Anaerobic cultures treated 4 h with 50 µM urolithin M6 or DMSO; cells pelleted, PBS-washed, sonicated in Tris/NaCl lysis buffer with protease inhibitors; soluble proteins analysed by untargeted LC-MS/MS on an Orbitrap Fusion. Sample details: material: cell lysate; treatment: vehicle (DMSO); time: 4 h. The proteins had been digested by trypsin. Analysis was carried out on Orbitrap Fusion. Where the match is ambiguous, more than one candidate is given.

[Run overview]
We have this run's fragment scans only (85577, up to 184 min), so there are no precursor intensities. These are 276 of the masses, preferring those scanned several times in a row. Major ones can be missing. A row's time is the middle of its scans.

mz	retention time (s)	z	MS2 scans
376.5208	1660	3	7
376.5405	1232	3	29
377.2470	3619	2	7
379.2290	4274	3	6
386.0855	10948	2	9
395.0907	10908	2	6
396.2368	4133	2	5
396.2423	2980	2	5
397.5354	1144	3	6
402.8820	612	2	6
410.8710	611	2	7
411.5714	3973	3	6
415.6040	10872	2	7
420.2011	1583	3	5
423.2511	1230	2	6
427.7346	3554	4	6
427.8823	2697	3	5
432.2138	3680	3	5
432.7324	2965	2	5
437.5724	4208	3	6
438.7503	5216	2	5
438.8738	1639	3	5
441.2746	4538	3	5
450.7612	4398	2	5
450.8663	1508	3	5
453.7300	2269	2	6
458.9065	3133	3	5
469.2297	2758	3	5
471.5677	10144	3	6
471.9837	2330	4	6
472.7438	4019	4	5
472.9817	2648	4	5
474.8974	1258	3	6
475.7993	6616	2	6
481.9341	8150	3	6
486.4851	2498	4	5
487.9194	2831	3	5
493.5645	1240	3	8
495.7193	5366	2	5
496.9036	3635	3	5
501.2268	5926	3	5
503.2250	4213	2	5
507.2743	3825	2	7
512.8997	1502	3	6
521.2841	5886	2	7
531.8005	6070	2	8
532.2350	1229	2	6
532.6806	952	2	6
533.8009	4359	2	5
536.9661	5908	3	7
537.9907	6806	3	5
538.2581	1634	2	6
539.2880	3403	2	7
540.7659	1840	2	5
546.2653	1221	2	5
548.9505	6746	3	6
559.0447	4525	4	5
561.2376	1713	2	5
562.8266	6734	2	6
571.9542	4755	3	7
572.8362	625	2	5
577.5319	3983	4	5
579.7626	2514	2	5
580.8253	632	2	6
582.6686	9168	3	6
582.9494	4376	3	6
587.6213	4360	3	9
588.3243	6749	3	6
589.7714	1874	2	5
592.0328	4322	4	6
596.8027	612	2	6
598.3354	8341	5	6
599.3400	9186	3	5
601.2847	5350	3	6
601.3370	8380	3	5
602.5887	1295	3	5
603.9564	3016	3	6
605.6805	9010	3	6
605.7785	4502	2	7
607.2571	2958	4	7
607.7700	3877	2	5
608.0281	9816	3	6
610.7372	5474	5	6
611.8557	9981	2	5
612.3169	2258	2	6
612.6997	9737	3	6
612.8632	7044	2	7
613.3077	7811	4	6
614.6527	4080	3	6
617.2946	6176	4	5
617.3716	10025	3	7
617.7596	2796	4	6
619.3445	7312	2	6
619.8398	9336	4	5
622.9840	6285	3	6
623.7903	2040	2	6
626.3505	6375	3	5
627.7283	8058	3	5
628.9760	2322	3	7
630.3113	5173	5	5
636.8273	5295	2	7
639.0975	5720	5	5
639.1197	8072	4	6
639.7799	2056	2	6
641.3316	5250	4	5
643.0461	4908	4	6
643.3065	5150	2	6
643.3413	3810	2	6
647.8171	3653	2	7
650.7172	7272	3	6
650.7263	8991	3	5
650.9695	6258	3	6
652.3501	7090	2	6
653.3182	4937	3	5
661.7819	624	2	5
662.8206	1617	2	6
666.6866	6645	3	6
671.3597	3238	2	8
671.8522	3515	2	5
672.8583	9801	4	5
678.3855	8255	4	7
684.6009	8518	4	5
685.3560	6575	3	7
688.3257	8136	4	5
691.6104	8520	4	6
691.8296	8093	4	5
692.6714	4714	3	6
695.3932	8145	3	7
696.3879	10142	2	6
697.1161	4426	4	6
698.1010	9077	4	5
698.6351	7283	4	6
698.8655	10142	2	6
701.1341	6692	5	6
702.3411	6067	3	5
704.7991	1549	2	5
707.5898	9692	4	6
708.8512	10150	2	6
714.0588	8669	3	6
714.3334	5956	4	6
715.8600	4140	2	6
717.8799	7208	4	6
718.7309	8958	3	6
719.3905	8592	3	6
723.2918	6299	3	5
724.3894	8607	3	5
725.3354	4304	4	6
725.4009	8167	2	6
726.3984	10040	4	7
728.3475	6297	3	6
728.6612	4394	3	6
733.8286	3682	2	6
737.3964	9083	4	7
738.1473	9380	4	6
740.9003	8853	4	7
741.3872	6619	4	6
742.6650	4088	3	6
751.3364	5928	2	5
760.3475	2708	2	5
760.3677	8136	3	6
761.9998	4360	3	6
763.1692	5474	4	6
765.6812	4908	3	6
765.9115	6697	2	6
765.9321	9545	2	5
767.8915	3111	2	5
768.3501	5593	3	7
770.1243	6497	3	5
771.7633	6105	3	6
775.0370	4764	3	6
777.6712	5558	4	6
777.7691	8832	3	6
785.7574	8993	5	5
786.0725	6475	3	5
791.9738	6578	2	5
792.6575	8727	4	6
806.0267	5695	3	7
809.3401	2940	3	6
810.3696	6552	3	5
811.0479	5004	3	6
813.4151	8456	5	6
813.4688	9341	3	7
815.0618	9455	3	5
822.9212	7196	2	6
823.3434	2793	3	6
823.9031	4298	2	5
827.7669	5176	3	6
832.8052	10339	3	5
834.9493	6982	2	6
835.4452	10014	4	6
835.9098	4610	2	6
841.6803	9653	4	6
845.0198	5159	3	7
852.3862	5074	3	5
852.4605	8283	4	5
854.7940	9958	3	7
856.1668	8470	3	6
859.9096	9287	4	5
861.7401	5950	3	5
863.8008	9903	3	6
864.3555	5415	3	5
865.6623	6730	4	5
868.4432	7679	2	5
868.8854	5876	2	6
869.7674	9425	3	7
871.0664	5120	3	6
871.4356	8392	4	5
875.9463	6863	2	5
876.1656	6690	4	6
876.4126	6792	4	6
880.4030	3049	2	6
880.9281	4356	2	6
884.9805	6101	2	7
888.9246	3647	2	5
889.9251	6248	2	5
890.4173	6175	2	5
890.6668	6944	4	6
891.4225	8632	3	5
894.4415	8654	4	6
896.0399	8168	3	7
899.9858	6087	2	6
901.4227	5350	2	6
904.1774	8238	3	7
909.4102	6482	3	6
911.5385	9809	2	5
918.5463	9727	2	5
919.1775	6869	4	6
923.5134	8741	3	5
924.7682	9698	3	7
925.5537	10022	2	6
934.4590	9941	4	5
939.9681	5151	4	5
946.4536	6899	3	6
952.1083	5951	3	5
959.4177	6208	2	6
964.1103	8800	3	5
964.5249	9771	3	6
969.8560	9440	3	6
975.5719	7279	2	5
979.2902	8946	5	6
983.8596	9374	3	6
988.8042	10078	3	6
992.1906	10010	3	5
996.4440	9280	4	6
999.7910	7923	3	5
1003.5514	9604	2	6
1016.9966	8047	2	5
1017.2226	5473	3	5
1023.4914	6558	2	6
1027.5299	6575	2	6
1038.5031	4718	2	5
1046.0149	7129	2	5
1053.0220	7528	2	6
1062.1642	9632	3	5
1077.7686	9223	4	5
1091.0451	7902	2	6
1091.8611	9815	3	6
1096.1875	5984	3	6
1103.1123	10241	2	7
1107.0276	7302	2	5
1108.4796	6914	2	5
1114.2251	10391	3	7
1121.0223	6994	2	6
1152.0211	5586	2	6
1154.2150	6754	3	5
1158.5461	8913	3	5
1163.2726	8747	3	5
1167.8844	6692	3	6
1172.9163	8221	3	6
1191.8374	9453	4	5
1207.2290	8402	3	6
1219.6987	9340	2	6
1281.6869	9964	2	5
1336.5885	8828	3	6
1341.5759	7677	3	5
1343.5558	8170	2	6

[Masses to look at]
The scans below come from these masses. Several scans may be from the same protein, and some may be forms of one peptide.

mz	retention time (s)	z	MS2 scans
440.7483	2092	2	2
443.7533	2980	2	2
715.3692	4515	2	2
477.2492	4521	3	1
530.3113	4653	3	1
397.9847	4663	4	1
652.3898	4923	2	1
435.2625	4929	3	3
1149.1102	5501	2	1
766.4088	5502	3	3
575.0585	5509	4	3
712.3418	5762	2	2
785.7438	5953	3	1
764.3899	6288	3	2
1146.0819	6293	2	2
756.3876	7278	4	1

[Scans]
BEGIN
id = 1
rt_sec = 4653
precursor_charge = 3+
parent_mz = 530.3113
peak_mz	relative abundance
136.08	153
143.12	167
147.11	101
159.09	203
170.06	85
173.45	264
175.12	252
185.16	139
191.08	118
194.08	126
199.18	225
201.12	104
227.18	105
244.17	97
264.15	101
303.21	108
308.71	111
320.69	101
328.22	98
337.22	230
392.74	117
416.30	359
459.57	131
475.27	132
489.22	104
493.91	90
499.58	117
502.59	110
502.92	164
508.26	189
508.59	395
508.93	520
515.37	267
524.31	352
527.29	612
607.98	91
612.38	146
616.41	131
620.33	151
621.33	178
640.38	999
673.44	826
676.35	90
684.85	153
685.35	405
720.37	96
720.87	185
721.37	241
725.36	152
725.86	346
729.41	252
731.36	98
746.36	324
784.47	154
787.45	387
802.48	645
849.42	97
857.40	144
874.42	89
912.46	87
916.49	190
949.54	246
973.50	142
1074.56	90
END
Candidates: {"ERIQIFEGTVIKR": "99%"}
Protein: Large ribosomal subunit protein bL19 (rplS, A0A3E2VFS1, Enterocloster citroniae)
Peak annotations:
y1 175.12
y2 303.21
y3 416.30
y4 515.37
y5 616.41
y5²⁺ 308.71
y6 673.44
y6²⁺ 337.22
y7 802.48
y8 949.54
y8²⁺ 475.27
b4 527.29
b4²⁺ 264.15
b5 640.38
b5²⁺ 320.69
b6 787.45
b7 916.49
b8 973.50
b9 1074.56
y6-H2O²⁺ 328.22
y7-H2O 784.47
y7-H2O²⁺ 392.74
a5 612.38
parent-H2O³⁺ 524.31
internal-TV 201.12

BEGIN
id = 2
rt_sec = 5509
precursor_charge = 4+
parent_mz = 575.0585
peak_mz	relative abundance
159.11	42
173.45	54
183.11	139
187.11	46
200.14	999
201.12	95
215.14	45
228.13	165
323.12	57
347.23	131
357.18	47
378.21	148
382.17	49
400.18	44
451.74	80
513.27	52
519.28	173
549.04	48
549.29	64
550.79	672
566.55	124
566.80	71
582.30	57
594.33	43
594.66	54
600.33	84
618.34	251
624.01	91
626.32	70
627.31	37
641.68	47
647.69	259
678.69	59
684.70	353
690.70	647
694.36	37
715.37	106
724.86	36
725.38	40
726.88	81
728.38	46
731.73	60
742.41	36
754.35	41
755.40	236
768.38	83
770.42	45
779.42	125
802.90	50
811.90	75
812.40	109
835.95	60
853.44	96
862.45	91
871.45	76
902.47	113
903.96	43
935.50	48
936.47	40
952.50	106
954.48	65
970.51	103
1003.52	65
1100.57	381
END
Candidates: {"NIEAAQLKETVPTFHVGDTVK": "99%"}
Protein: a variant or close relative of Large ribosomal subunit protein bL19 (rplS, A0A3E2VFS1, Enterocloster citroniae)
Peak annotations:
y3 347.23
y5 519.28
y6 618.34
y7 755.40
y7²⁺ 378.21
y8 902.47
y8²⁺ 451.74
y9 1003.52
y10 1100.57
y10²⁺ 550.79
y11²⁺ 600.33
y13²⁺ 715.37
y14²⁺ 779.42
y15²⁺ 835.95
y17²⁺ 935.50
y17³⁺ 624.01
y18³⁺ 647.69
y19³⁺ 690.70
b2 228.13
b3 357.18
b6 627.31
y14-H2O²⁺ 770.42
a2 200.14
internal-TV-H2O 183.11
internal-TV 201.12
internal-PTFHV 582.30

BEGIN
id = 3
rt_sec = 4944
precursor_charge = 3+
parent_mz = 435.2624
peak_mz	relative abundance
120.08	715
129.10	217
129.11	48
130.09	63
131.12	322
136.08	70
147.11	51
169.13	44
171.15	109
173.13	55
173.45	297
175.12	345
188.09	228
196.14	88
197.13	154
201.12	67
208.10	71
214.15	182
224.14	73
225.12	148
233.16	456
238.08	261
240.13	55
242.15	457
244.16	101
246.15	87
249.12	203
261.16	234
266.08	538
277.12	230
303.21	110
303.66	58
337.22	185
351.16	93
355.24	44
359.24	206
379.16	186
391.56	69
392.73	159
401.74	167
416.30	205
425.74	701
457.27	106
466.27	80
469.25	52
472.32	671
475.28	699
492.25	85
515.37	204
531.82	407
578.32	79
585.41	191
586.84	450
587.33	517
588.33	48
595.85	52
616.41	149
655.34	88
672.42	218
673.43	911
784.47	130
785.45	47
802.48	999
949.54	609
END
Relative to scan 1, this peptide measures about 285.15 Da lighter. Shared peaks include that scan's y3, y4, y5, y6, y6²⁺, y7, y8 and y8²⁺. Shifted by that mass: that scan's b4 to 242.15 (b2 here), b5 to 355.24 (b3 here).
Candidates: {"IQIFEGTVIKR": "99%"}
Protein: Large ribosomal subunit protein bL19 (rplS, A0A3E2VFS1, Enterocloster citroniae)
Peak annotations:
y1 175.12
y2 303.21
y3 416.30
y4 515.37
y5 616.41
y6 673.43
y6²⁺ 337.22
y7 802.48
y7²⁺ 401.74
y8 949.54
y8²⁺ 475.28
y9²⁺ 531.82
y10²⁺ 595.85
b2 242.15
b3 355.24
y7-H2O 784.47
y7-NH3 785.45
y7-H2O²⁺ 392.73
y8-H2O²⁺ 466.27
y10-H2O²⁺ 586.84
y10-NH3²⁺ 587.33
b2-H2O 224.14
b2-NH3 225.12
a2 214.15
internal-TV-CO 173.13
internal-TV 201.12
internal-IF-CO 233.16
internal-FE-CO 249.12
internal-IF 261.16
internal-FE 277.12
imm F 120.08

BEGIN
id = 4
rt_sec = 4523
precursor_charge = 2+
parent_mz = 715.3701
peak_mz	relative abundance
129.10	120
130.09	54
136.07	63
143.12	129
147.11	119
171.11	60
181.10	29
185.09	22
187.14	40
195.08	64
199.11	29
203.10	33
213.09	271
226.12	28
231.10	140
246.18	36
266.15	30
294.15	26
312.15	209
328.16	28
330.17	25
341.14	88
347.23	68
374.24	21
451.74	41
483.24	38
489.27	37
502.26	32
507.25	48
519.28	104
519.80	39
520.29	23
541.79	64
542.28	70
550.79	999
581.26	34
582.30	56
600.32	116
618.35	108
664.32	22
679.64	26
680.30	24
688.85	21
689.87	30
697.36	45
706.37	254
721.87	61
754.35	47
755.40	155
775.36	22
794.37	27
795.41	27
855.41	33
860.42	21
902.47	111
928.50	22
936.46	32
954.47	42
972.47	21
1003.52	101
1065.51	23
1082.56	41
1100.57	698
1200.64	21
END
Compared with scan 2, this peptide measures about 867.48 Da lighter. Shared peaks include scan 2's y6, y7, y8, y8²⁺, y9, y10, y10²⁺ and y11²⁺.
Candidates: {"ETVPTFHVGDTVK": "99%"}
Protein: a variant or close relative of Large ribosomal subunit protein bL19 (rplS, A0A3E2VFS1, Enterocloster citroniae)
Peak annotations:
y1 147.11
y2 246.18
y3 347.23
y5 519.28
y6 618.35
y7 755.40
y8 902.47
y8²⁺ 451.74
y9 1003.52
y9²⁺ 502.26
y10 1100.57
y10²⁺ 550.79
y11²⁺ 600.32
b2 231.10
b3 330.17
y1-H2O 129.10
y1-NH3 130.09
y10-H2O 1082.56
y10-H2O²⁺ 541.79
b2-H2O 213.09
b3-H2O 312.15
a2 203.10
parent-H2O²⁺ 706.37
internal-PT-CO 171.11
internal-PT-H2O 181.10
internal-PT 199.11
internal-PTFH 483.24
internal-PTFHV 582.30
y10-H2O²⁺ M+1 542.28

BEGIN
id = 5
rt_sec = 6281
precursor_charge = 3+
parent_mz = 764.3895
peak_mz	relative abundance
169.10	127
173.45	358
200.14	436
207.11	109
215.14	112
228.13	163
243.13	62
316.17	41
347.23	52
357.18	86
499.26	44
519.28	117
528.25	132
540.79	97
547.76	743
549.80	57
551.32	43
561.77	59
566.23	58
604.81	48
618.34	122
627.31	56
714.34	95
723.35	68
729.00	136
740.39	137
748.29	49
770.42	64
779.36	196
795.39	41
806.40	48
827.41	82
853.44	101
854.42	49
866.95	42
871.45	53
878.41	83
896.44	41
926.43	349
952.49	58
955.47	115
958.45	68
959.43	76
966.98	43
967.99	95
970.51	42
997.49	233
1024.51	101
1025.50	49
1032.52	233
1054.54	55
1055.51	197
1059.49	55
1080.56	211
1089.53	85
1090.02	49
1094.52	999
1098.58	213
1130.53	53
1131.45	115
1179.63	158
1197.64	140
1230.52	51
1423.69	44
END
Candidates: {"NIEAAQLKETVPAFC[+58.0055]VGDTVK": "90%"}
Protein: Large ribosomal subunit protein bL19 (rplS, A0A3E2VFS1, Enterocloster citroniae)
Peak annotations:
y3 347.23
y5 519.28
y6 618.34
y7 779.36
y8 926.43
y10 1094.52
y10²⁺ 547.76
y13 1423.69
y18²⁺ 967.99
y19²⁺ 1032.52
b2 228.13
b3 357.18
b5 499.26
b6 627.31
b7 740.39
b10 1098.58
b10²⁺ 549.80
b11 1197.64
b10-H2O 1080.56
b10-H2O²⁺ 540.79
b11-H2O 1179.63
a2 200.14
internal-PA 169.10
internal-IE-CO 215.14
internal-IE 243.13
internal-PAF 316.17

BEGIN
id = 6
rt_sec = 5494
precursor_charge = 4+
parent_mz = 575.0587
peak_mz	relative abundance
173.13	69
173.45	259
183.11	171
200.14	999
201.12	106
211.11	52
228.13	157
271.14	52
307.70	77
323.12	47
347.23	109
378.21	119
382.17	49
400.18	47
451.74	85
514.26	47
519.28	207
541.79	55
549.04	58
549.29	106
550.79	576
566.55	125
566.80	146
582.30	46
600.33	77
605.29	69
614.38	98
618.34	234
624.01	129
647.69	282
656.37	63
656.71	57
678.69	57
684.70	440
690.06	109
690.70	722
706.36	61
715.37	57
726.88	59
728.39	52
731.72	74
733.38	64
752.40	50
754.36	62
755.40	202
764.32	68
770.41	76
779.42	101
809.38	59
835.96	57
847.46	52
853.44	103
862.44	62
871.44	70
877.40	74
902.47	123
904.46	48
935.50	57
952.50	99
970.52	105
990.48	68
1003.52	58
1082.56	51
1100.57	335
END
Same precursor as scan 2 and at about the same time. Recurring here: scan 2's y11²⁺, y13²⁺, y14²⁺, y15²⁺, y17²⁺, y17³⁺, y18³⁺ and y19³⁺.
Candidates: {"NIEAAQLKETVPTFHVGDTVK": "99%"}
Protein: a variant or close relative of Large ribosomal subunit protein bL19 (rplS, A0A3E2VFS1, Enterocloster citroniae)
Peak annotations:
y3 347.23
y5 519.28
y6 618.34
y7 755.40
y7²⁺ 378.21
y8 902.47
y8²⁺ 451.74
y9 1003.52
y10 1100.57
y10²⁺ 550.79
y11²⁺ 600.33
y13²⁺ 715.37
y14²⁺ 779.42
y15²⁺ 835.96
y17²⁺ 935.50
y17³⁺ 624.01
y18³⁺ 647.69
y19³⁺ 690.70
y20³⁺ 728.39
b2 228.13
y10-H2O 1082.56
y10-H2O²⁺ 541.79
y13-H2O²⁺ 706.36
y14-H2O²⁺ 770.41
b2-NH3 211.11
a2 200.14
internal-TV-CO 173.13
internal-TV-H2O 183.11
internal-TV 201.12
internal-AAQ 271.14
internal-EAAQ 400.18
internal-PTFHV 582.30

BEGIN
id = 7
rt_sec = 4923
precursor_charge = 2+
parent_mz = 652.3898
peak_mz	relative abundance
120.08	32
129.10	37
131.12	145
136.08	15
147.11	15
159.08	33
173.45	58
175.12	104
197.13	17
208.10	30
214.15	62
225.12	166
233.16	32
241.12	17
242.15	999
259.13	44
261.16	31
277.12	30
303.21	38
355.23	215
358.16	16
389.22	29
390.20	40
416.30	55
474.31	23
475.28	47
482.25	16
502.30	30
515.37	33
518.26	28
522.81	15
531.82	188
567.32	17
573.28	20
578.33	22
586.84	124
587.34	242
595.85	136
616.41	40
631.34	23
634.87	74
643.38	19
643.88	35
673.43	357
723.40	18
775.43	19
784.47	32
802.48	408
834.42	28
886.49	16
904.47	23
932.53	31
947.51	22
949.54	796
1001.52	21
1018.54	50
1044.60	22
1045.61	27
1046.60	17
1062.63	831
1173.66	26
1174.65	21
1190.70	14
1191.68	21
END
Same neutral mass as scan 3, in a different charge state and at about the same time. Recurring here: scan 3's y4, y5, y6, y7, y8, y8²⁺, y9²⁺ and y10²⁺.
Candidates: {"IQIFEGTVIKR": "99%"}
Protein: Large ribosomal subunit protein bL19 (rplS, A0A3E2VFS1, Enterocloster citroniae)
Peak annotations:
y1 175.12
y2 303.21
y3 416.30
y4 515.37
y5 616.41
y6 673.43
y7 802.48
y8 949.54
y8²⁺ 475.28
y9 1062.63
y9²⁺ 531.82
y10²⁺ 595.85
b2 242.15
b3 355.23
b4 502.30
b5 631.34
y7-H2O 784.47
y9-H2O²⁺ 522.81
y10-NH3 1173.66
y10-H2O²⁺ 586.84
y10-NH3²⁺ 587.34
b2-NH3 225.12
a2 214.15
parent-H2O²⁺ 643.38
internal-GT 159.08
internal-IF-CO 233.16
internal-IF 261.16
internal-FE 277.12
internal-QIF 389.22
internal-IFE 390.20
internal-QIFE 518.26
imm F 120.08

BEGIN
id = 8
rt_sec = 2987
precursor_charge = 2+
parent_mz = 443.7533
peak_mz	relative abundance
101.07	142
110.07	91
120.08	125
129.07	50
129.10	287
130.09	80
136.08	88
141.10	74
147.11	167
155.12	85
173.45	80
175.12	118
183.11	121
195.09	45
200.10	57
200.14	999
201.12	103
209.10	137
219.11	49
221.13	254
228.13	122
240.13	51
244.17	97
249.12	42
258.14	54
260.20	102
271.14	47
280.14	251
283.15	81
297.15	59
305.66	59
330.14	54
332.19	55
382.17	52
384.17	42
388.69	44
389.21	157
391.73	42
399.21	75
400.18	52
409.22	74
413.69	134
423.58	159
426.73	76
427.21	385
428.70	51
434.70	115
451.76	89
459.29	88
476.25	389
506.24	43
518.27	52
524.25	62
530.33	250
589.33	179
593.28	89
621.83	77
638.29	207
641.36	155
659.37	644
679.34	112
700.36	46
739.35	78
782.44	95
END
Candidates: {"NIEAAQLK": "99%"}
Protein: Large ribosomal subunit protein bL19 (rplS, A0A3E2VFS1, Enterocloster citroniae)
Peak annotations:
y1 147.11
y2 260.20
y4 459.29
y5 530.33
y6 659.37
b2 228.13
y1-H2O 129.10
y1-NH3 130.09
y6-H2O 641.36
a2 200.14
internal-AAQ 271.14
internal-EAAQ 400.18
imm Q 101.07

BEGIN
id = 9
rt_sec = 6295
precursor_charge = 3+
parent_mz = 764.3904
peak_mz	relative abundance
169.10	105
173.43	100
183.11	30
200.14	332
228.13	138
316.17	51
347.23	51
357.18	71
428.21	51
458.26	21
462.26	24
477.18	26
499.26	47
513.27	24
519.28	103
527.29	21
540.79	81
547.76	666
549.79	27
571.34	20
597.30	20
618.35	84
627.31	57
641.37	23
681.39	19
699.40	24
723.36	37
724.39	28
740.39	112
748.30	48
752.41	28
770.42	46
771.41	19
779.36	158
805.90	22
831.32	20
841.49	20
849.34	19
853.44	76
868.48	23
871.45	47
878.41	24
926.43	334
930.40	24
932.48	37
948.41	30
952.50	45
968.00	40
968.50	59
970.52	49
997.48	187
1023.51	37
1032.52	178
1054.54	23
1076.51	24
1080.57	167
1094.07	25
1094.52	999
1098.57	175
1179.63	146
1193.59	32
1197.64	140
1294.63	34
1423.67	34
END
The same precursor as scan 5 and at about the same time. Shared peaks include scan 5's y6, y7, y8, y10, y10²⁺, y13, y18²⁺ and y19²⁺.
Candidates: {"NIEAAQLKETVPAFC[+58.0055]VGDTVK": "90%"}
Protein: Large ribosomal subunit protein bL19 (rplS, A0A3E2VFS1, Enterocloster citroniae)
Peak annotations:
y3 347.23
y4 462.26
y5 519.28
y6 618.35
y7 779.36
y8 926.43
y10 1094.52
y10²⁺ 547.76
y11 1193.59
y11²⁺ 597.30
y12 1294.63
y13 1423.67
y17²⁺ 932.48
y18²⁺ 968.00
y19²⁺ 1032.52
b2 228.13
b3 357.18
b4 428.21
b6 627.31
b7 740.39
b10 1098.57
b10²⁺ 549.79
b11 1197.64
y10-H2O 1076.51
b7-NH3 723.36
b10-H2O 1080.57
b10-H2O²⁺ 540.79
b11-H2O 1179.63
a2 200.14
internal-PA 169.10
internal-PAF 316.17
internal-KETV 458.26
internal-PAFC[+58.0055] 477.18
y18²⁺ M+1 968.50

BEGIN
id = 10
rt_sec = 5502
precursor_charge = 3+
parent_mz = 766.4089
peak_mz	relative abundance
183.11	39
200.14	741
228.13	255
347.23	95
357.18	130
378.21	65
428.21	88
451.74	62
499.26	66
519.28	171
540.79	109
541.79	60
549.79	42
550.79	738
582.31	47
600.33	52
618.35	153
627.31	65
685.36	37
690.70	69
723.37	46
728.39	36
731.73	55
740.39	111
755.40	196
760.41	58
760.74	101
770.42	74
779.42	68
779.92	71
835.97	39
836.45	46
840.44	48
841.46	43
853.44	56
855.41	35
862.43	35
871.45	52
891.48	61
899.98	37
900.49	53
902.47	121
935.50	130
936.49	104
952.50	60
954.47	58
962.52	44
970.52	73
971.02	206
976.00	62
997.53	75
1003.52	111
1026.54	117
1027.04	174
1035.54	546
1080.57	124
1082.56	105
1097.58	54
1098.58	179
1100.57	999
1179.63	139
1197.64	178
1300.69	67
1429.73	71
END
Same neutral mass as scan 2, in a different charge state and at about the same time. The peaks in common include that scan's y9, y10, y10²⁺, y11²⁺, y14²⁺, y15²⁺, y17²⁺ and y19³⁺.
Candidates: {"NIEAAQLKETVPTFHVGDTVK": "99%"}
Protein: a variant or close relative of Large ribosomal subunit protein bL19 (rplS, A0A3E2VFS1, Enterocloster citroniae)
Peak annotations:
y3 347.23
y5 519.28
y6 618.35
y7 755.40
y7²⁺ 378.21
y8 902.47
y8²⁺ 451.74
y9 1003.52
y10 1100.57
y10²⁺ 550.79
y11²⁺ 600.33
y12 1300.69
y13 1429.73
y14²⁺ 779.42
y15²⁺ 835.97
y16²⁺ 899.98
y17²⁺ 935.50
y18²⁺ 971.02
y19²⁺ 1035.54
y19³⁺ 690.70
y20³⁺ 728.39
b2 228.13
b3 357.18
b4 428.21
b5 499.26
b6 627.31
b7 740.39
b9 997.53
b10 1098.58
b10²⁺ 549.79
b11 1197.64
b15²⁺ 840.44
b18²⁺ 976.00
y10-H2O 1082.56
y10-H2O²⁺ 541.79
y14-H2O²⁺ 770.42
y16-NH3²⁺ 891.48
y18-NH3²⁺ 962.52
y19-NH3²⁺ 1027.04
b7-NH3 723.37
b10-H2O 1080.57
b10-H2O²⁺ 540.79
b11-H2O 1179.63
a2 200.14
parent-H2O³⁺ 760.41
parent-NH3³⁺ 760.74
internal-PTFHV 582.31
y14²⁺ M+1 779.92
y16²⁺ M+1 900.49

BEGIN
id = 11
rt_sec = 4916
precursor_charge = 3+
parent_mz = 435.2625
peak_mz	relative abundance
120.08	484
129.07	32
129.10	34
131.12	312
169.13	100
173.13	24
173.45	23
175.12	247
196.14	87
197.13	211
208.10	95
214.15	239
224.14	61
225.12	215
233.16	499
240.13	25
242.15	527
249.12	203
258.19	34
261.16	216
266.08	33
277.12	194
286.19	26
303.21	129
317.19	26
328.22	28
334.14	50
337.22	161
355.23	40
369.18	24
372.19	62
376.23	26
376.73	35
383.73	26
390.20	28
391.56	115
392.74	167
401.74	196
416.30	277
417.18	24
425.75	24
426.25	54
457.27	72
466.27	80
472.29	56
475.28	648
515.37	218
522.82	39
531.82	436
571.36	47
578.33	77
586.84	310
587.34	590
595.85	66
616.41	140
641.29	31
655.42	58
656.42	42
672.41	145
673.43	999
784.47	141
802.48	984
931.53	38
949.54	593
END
Same precursor as scan 3 and at about the same time. Recurring here: scan 3's y6, y6²⁺, y7, y7²⁺, y8, y8²⁺, y9²⁺ and y10²⁺.
Candidates: {"IQIFEGTVIKR": "99%"}
Protein: Large ribosomal subunit protein bL19 (rplS, A0A3E2VFS1, Enterocloster citroniae)
Peak annotations:
y1 175.12
y2 303.21
y3 416.30
y4 515.37
y4²⁺ 258.19
y5 616.41
y6 673.43
y6²⁺ 337.22
y7 802.48
y7²⁺ 401.74
y8 949.54
y8²⁺ 475.28
y8³⁺ 317.19
y9²⁺ 531.82
y10²⁺ 595.85
b2 242.15
b3 355.23
y2-NH3 286.19
y6-H2O 655.42
y6-H2O²⁺ 328.22
y7-H2O 784.47
y7-H2O²⁺ 392.74
y8-H2O 931.53
y8-H2O²⁺ 466.27
y9-H2O²⁺ 522.82
y10-H2O²⁺ 586.84
y10-NH3²⁺ 587.34
b2-H2O 224.14
b2-NH3 225.12
a2 214.15
internal-IF-CO 233.16
internal-FE-CO 249.12
internal-IF 261.16
internal-FE 277.12
internal-FEG 334.14
internal-IFE-H2O 372.19
internal-IFE 390.20
imm F 120.08

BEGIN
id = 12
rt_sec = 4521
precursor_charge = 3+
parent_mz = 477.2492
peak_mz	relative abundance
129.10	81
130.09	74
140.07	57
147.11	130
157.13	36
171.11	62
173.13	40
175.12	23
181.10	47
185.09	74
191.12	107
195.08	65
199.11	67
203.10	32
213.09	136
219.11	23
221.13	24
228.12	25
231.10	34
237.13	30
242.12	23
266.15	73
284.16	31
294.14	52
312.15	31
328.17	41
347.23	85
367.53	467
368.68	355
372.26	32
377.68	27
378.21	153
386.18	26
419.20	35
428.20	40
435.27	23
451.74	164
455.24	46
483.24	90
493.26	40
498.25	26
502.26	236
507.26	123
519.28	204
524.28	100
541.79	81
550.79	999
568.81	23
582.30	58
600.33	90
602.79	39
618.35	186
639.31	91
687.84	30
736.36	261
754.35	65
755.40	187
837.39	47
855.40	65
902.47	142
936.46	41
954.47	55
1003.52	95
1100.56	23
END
The same neutral mass as scan 4, at another charge and at about the same time. The peaks in common include that scan's y7, y8, y8²⁺, y9, y9²⁺, y10, y10²⁺ and y11²⁺.
Candidates: {"ETVPTFHVGDTVK": "99%"}
Protein: a variant or close relative of Large ribosomal subunit protein bL19 (rplS, A0A3E2VFS1, Enterocloster citroniae)
Peak annotations:
y1 147.11
y3 347.23
y5 519.28
y6 618.35
y7 755.40
y7²⁺ 378.21
y8 902.47
y8²⁺ 451.74
y9 1003.52
y9²⁺ 502.26
y10 1100.56
y10²⁺ 550.79
y10³⁺ 367.53
y11²⁺ 600.33
b2 231.10
y1-H2O 129.10
y1-NH3 130.09
y9-H2O²⁺ 493.26
y10-H2O²⁺ 541.79
b2-H2O 213.09
b3-H2O 312.15
a2 203.10
internal-PT-CO 171.11
internal-PT-H2O 181.10
internal-PT 199.11
internal-HV 237.13
internal-TFH 386.18
internal-PTFH 483.24
internal-PTFHV 582.30

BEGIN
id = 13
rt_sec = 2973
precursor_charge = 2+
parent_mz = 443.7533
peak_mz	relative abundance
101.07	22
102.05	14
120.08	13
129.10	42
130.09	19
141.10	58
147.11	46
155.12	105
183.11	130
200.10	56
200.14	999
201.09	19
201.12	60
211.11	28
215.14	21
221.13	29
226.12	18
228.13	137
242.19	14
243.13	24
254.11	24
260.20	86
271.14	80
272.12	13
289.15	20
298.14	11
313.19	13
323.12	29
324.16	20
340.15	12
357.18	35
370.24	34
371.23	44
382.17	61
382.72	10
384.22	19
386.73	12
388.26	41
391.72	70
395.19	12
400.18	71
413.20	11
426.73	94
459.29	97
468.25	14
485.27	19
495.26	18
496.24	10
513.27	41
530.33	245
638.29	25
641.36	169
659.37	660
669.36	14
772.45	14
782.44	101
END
The same precursor as scan 8 and at about the same time. Shared peaks include scan 8's b2, y1, y2, y4, y5 and y6.
Candidates: {"NIEAAQLK": "99%"}
Protein: Large ribosomal subunit protein bL19 (rplS, A0A3E2VFS1, Enterocloster citroniae)
Peak annotations:
y1 147.11
y2 260.20
y3 388.26
y4 459.29
y5 530.33
y6 659.37
y7 772.45
y7²⁺ 386.73
b2 228.13
b3 357.18
y1-H2O 129.10
y1-NH3 130.09
y2-H2O 242.19
y3-H2O 370.24
y3-NH3 371.23
y6-H2O 641.36
b2-NH3 211.11
b3-NH3 340.15
a2 200.14
internal-AQ 200.10
internal-EA 201.09
internal-IE-CO 215.14
internal-IE 243.13
internal-EAA-H2O 254.11
internal-AAQ 271.14
internal-EAA 272.12
internal-AQL 313.19
internal-AAQL 384.22
internal-EAAQ 400.18
imm Q 101.07
imm E 102.05

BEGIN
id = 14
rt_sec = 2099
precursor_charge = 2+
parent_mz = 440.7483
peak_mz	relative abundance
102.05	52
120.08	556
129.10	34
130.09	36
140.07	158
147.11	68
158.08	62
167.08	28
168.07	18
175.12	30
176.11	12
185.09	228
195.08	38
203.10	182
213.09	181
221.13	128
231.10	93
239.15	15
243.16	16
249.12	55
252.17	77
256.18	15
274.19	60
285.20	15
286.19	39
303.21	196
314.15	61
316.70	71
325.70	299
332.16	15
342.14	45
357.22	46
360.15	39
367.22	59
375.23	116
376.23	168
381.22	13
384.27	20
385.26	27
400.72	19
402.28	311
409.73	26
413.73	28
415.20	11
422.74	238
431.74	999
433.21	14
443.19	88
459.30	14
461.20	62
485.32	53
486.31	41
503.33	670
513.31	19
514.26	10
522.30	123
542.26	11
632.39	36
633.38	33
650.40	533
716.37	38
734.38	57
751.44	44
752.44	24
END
Candidates: {"ETFTVRK": "99%"}
Protein: Large ribosomal subunit protein bL19 (rplS, A0A3E2VFS1, Enterocloster citroniae)
Peak annotations:
y1 147.11
y2 303.21
y3 402.28
y4 503.33
y4²⁺ 252.17
y5 650.40
y5²⁺ 325.70
y6 751.44
y6²⁺ 376.23
b2 231.10
b6 734.38
y1-H2O 129.10
y1-NH3 130.09
y2-H2O 285.20
y2-NH3 286.19
y3-H2O 384.27
y3-NH3 385.26
y4-H2O 485.32
y4-NH3 486.31
y4-H2O²⁺ 243.16
y5-H2O 632.39
y5-NH3 633.38
y5-H2O²⁺ 316.70
y6-H2O²⁺ 367.22
b2-H2O 213.09
b3-H2O 360.15
b4-H2O 461.20
b6-H2O 716.37
a1 102.05
a2 203.10
parent-H2O²⁺ 431.74
internal-TF-CO 221.13
internal-TF 249.12
internal-VR 256.18
internal-TVR 357.22
imm F 120.08

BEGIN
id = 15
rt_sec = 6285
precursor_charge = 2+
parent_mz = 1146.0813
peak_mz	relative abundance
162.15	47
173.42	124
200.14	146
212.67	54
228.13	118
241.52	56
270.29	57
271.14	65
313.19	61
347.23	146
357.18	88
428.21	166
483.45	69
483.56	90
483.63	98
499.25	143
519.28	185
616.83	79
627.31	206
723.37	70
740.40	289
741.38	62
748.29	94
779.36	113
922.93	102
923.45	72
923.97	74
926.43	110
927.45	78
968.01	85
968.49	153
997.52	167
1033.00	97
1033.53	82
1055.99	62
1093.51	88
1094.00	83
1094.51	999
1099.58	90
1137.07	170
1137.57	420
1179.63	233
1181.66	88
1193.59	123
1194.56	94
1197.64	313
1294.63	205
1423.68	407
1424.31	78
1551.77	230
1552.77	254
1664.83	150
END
Same neutral mass as scan 9, at another charge and at about the same time. Shared peaks include that scan's y5, y7, y8, y10, y11, y12, y13 and y18²⁺.
Candidates: {"NIEAAQLKETVPAFC[+58.0055]VGDTVK": "90%"}
Protein: Large ribosomal subunit protein bL19 (rplS, A0A3E2VFS1, Enterocloster citroniae)
Peak annotations:
y3 347.23
y5 519.28
y7 779.36
y8 926.43
y10 1094.51
y11 1193.59
y12 1294.63
y13 1423.68
y14 1551.77
y15 1664.83
y18²⁺ 968.01
b2 228.13
b3 357.18
b4 428.21
b5 499.25
b6 627.31
b7 740.40
b9 997.52
b11 1197.64
y17-NH3²⁺ 923.97
b7-NH3 723.37
b11-H2O 1179.63
a2 200.14
parent-H2O²⁺ 1137.07
parent-NH3²⁺ 1137.57
internal-AQL 313.19
y14 M+1 1552.77

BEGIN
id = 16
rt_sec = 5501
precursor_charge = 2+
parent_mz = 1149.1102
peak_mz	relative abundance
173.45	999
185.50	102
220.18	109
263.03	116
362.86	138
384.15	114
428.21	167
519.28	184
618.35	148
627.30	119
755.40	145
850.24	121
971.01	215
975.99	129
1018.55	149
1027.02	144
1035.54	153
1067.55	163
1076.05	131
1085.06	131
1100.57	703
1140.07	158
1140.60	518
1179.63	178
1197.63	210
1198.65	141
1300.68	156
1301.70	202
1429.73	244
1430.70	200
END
The same neutral mass as scan 6, at another charge and at about the same time. Shared peaks include that scan's y5, y6, y7 and y10.
Candidates: {"NIEAAQLKETVPTFHVGDTVK": "99%"}
Protein: a variant or close relative of Large ribosomal subunit protein bL19 (rplS, A0A3E2VFS1, Enterocloster citroniae)
Peak annotations:
y5 519.28
y6 618.35
y7 755.40
y10 1100.57
y12 1300.68
y13 1429.73
y18²⁺ 971.01
y19²⁺ 1035.54
b4 428.21
b6 627.30
b11 1197.63
b18²⁺ 975.99
b20²⁺ 1076.05
y19-NH3²⁺ 1027.02
b11-H2O 1179.63
b20-NH3²⁺ 1067.55
parent-NH3²⁺ 1140.60
y12 M+1 1301.70

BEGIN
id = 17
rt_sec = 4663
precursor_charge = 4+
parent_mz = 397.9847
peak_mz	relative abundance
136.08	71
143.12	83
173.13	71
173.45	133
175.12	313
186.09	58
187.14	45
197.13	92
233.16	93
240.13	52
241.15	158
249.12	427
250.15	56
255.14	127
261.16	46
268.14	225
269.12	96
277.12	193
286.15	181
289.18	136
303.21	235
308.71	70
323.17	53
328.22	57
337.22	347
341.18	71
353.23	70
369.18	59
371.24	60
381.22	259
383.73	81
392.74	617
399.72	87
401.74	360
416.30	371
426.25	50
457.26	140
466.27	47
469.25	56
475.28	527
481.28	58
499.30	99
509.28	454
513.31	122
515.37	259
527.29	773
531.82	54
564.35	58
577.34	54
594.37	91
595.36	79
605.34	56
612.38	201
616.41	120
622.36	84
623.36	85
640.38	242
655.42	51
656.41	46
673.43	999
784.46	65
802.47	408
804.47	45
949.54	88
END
The same neutral mass as scan 1, in a different charge state and at about the same time. The peaks in common include scan 1's y4, y5, y5²⁺, y6, y6²⁺, y7, y8 and y8²⁺.
Candidates: {"ERIQIFEGTVIKR": "99%"}
Protein: Large ribosomal subunit protein bL19 (rplS, A0A3E2VFS1, Enterocloster citroniae)
Peak annotations:
y1 175.12
y2 303.21
y3 416.30
y4 515.37
y5 616.41
y5²⁺ 308.71
y6 673.43
y6²⁺ 337.22
y7 802.47
y7²⁺ 401.74
y8 949.54
y8²⁺ 475.28
y9²⁺ 531.82
b2 286.15
b4 527.29
b5 640.38
y6-H2O 655.42
y6-NH3 656.41
y6-H2O²⁺ 328.22
y7-H2O 784.46
y7-H2O²⁺ 392.74
y8-H2O²⁺ 466.27
b2-H2O 268.14
b2-NH3 269.12
b3-H2O 381.22
b4-H2O 509.28
b4-H2O²⁺ 255.14
b5-H2O 622.36
b5-NH3 623.36
a3 371.24
a4 499.30
a5 612.38
internal-IF-CO 233.16
internal-FE-CO 249.12
internal-IF 261.16
internal-FE 277.12

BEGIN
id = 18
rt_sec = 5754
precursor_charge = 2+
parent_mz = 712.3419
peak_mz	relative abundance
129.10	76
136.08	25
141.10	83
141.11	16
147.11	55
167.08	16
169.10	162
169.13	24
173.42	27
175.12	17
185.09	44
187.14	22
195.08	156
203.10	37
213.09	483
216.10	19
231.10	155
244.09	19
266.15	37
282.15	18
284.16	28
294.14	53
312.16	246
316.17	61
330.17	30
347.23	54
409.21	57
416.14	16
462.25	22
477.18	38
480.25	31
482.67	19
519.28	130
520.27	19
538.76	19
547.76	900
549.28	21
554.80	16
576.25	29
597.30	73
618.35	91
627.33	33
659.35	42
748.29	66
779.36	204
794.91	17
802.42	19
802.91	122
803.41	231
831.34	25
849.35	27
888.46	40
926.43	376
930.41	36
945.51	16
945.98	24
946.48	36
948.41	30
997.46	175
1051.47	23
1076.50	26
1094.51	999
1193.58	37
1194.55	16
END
Compared with scan 5, this peptide measures about 867.48 Da lighter. Shared peaks include that scan's y3, y5, y6, y7, y8, y10 and y10²⁺. Moved by the same mass: that scan's b10 to 231.10 (b2 here), b11 to 330.17 (b3 here).
Candidates: {"ETVPAFC[+58.0055]VGDTVK": "90%"}
Protein: Large ribosomal subunit protein bL19 (rplS, A0A3E2VFS1, Enterocloster citroniae)
Peak annotations:
y1 147.11
y3 347.23
y4 462.25
y5 519.28
y6 618.35
y7 779.36
y8 926.43
y9 997.46
y10 1094.51
y10²⁺ 547.76
y11 1193.58
y11²⁺ 597.30
b2 231.10
b3 330.17
y1-H2O 129.10
y10-H2O 1076.50
y10-H2O²⁺ 538.76
b2-H2O 213.09
b3-H2O 312.16
b4-H2O 409.21
b5-H2O 480.25
a2 203.10
internal-PA-CO 141.10
internal-PA 169.10
internal-PAF 316.17
internal-PAFC[+58.0055] 477.18
internal-PAFC[+58.0055]V 576.25

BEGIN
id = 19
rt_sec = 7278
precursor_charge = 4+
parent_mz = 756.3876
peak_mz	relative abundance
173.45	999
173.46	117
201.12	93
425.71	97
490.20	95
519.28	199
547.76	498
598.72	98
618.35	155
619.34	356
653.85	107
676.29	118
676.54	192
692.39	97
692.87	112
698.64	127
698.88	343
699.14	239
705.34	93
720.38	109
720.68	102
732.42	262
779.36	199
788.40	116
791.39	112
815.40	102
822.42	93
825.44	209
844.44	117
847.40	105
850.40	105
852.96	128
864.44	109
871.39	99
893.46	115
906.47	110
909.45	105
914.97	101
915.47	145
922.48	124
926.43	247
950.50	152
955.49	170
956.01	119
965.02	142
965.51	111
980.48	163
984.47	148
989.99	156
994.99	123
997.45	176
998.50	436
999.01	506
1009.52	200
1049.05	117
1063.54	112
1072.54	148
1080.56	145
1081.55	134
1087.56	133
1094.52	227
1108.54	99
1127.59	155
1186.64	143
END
Candidates: {"M[+15.9949]NDIIKNIEAAQLKETVPAFC[+58.0055]VGDTVK at M+1": "85%"}
Protein: Large ribosomal subunit protein bL19 (rplS, A0A3E2VFS1, Enterocloster citroniae)
Peak annotations:
y5 519.28
y6 618.35
y7 779.36
y8 926.43
y9 997.45
y10 1094.52
y10²⁺ 547.76
b4 490.20
b9 1087.56
b15²⁺ 864.44
b16²⁺ 914.97
y20-NH3²⁺ 1080.56
b16-NH3²⁺ 906.47
b17-H2O²⁺ 955.49
b17-NH3²⁺ 956.01
b16²⁺ M+1 915.47

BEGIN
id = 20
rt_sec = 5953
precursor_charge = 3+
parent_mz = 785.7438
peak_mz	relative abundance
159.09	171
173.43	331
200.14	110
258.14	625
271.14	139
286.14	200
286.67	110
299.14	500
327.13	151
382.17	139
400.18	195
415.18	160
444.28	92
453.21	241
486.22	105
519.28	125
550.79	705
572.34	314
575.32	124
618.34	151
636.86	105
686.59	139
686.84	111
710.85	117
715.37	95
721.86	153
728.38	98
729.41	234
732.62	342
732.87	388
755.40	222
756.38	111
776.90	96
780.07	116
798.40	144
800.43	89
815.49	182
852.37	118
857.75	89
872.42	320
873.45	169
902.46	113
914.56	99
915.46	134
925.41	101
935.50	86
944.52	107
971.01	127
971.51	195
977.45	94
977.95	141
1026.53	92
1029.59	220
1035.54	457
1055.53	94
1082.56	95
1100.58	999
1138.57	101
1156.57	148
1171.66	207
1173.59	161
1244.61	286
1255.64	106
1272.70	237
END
Candidates: no reliable match

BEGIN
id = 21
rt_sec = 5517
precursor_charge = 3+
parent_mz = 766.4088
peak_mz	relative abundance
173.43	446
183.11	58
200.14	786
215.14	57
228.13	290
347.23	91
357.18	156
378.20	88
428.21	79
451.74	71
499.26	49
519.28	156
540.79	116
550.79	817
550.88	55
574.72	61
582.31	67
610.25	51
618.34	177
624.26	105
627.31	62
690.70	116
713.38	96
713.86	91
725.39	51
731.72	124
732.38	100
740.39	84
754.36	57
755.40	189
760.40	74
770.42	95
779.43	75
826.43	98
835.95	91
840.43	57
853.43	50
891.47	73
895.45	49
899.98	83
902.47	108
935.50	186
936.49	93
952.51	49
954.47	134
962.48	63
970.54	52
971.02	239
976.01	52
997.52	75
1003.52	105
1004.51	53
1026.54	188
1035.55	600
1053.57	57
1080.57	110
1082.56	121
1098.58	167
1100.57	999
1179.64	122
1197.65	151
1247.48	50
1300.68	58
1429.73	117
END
The same precursor as scan 10 and at about the same time. Shared peaks include scan 10's y13, y14²⁺, y15²⁺, y16²⁺, y17²⁺, y18²⁺, y19²⁺ and y19³⁺.
Candidates: {"NIEAAQLKETVPTFHVGDTVK": "99%"}
Protein: a variant or close relative of Large ribosomal subunit protein bL19 (rplS, A0A3E2VFS1, Enterocloster citroniae)
Peak annotations:
y3 347.23
y5 519.28
y6 618.34
y7 755.40
y7²⁺ 378.20
y8 902.47
y8²⁺ 451.74
y9 1003.52
y10 1100.57
y10²⁺ 550.79
y12 1300.68
y13 1429.73
y14²⁺ 779.43
y15²⁺ 835.95
y16²⁺ 899.98
y17²⁺ 935.50
y18²⁺ 971.02
y19²⁺ 1035.55
y19³⁺ 690.70
b2 228.13
b3 357.18
b4 428.21
b5 499.26
b6 627.31
b7 740.39
b9 997.52
b10 1098.58
b11 1197.65
b15²⁺ 840.43
b18²⁺ 976.01
b19²⁺ 1026.54
y10-H2O 1082.56
y14-H2O²⁺ 770.42
y16-NH3²⁺ 891.47
b10-H2O 1080.57
b10-H2O²⁺ 540.79
b11-H2O 1179.64
a2 200.14
parent-H2O³⁺ 760.40
internal-PTFHV 582.31

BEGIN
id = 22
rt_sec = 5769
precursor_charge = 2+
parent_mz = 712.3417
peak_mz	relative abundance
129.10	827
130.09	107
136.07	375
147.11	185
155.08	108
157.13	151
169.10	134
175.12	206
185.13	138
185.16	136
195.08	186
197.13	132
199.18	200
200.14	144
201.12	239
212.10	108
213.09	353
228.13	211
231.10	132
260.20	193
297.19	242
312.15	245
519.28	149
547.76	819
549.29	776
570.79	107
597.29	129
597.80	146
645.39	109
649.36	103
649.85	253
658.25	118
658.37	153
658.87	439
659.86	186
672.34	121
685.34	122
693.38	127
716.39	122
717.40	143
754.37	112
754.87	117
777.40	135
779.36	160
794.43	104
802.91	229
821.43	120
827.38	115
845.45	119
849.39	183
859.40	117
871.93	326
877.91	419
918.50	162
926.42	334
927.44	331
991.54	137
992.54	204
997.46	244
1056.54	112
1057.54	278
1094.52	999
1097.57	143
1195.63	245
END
Same precursor as scan 18 and at about the same time. Shared peaks include that scan's y1, y5, y7, y8, y9, y10, y10²⁺ and y11²⁺.
Candidates: {"ETVPAFC[+58.0055]VGDTVK": "90%"}
Protein: Large ribosomal subunit protein bL19 (rplS, A0A3E2VFS1, Enterocloster citroniae)
Peak annotations:
y1 147.11
y5 519.28
y7 779.36
y8 926.42
y9 997.46
y10 1094.52
y10²⁺ 547.76
y11²⁺ 597.29
b2 231.10
y1-H2O 129.10
y1-NH3 130.09
b2-H2O 213.09
b3-H2O 312.15
y11²⁺ M+1 597.80

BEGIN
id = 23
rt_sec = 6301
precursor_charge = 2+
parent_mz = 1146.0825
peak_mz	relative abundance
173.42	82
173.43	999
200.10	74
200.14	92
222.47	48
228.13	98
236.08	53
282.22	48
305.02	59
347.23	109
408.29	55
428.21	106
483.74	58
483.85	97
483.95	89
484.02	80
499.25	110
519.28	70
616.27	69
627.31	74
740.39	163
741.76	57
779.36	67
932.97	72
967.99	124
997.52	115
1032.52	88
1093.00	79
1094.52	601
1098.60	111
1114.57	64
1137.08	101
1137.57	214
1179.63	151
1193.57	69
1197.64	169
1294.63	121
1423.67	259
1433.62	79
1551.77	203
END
Same neutral mass as scan 9, at another charge and at about the same time. Recurring here: scan 9's y5, y7, y10, y11, y12, y13, y18²⁺ and y19²⁺.
Candidates: {"NIEAAQLKETVPAFC[+58.0055]VGDTVK": "90%"}
Protein: Large ribosomal subunit protein bL19 (rplS, A0A3E2VFS1, Enterocloster citroniae)
Peak annotations:
y3 347.23
y5 519.28
y7 779.36
y10 1094.52
y11 1193.57
y12 1294.63
y13 1423.67
y14 1551.77
y18²⁺ 967.99
y19²⁺ 1032.52
b2 228.13
b4 428.21
b5 499.25
b6 627.31
b7 740.39
b9 997.52
b11 1197.64
b11-H2O 1179.63
a2 200.14
parent-H2O²⁺ 1137.08
parent-NH3²⁺ 1137.57
internal-AQ 200.10

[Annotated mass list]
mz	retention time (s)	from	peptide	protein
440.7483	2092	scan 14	ETFTVRK	rplS
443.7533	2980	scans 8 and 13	NIEAAQLK	rplS
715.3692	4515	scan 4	ETVPTFHVGDTVK	a variant or close relative of rplS
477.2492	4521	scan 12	ETVPTFHVGDTVK	a variant or close relative of rplS
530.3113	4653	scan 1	ERIQIFEGTVIKR	rplS
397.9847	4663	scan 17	ERIQIFEGTVIKR	rplS
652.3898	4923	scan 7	IQIFEGTVIKR	rplS
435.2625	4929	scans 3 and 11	IQIFEGTVIKR	rplS
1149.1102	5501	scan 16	NIEAAQLKETVPTFHVGDTVK	a variant or close relative of rplS
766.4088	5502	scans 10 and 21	NIEAAQLKETVPTFHVGDTVK	a variant or close relative of rplS
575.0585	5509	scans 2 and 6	NIEAAQLKETVPTFHVGDTVK	a variant or close relative of rplS
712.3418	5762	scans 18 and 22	ETVPAFC[+58.0055]VGDTVK	rplS
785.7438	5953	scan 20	unknown	-
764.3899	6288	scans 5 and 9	NIEAAQLKETVPAFC[+58.0055]VGDTVK	rplS
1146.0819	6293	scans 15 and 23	NIEAAQLKETVPAFC[+58.0055]VGDTVK	rplS
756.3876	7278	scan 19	M[+15.9949]NDIIKNIEAAQLKETVPAFC[+58.0055]VGDTVK at M+1	rplS

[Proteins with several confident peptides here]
- Scans 1, 2, 3, 4, 5, 6, 7, 8, 9, 10, 11, 12, 13, 14, 15, 16, 17, 18, 19, 21, 22 and 23: 9 peptides of Large ribosomal subunit protein bL19 (rplS, A0A3E2VFS1, Enterocloster citroniae) or of its close relatives.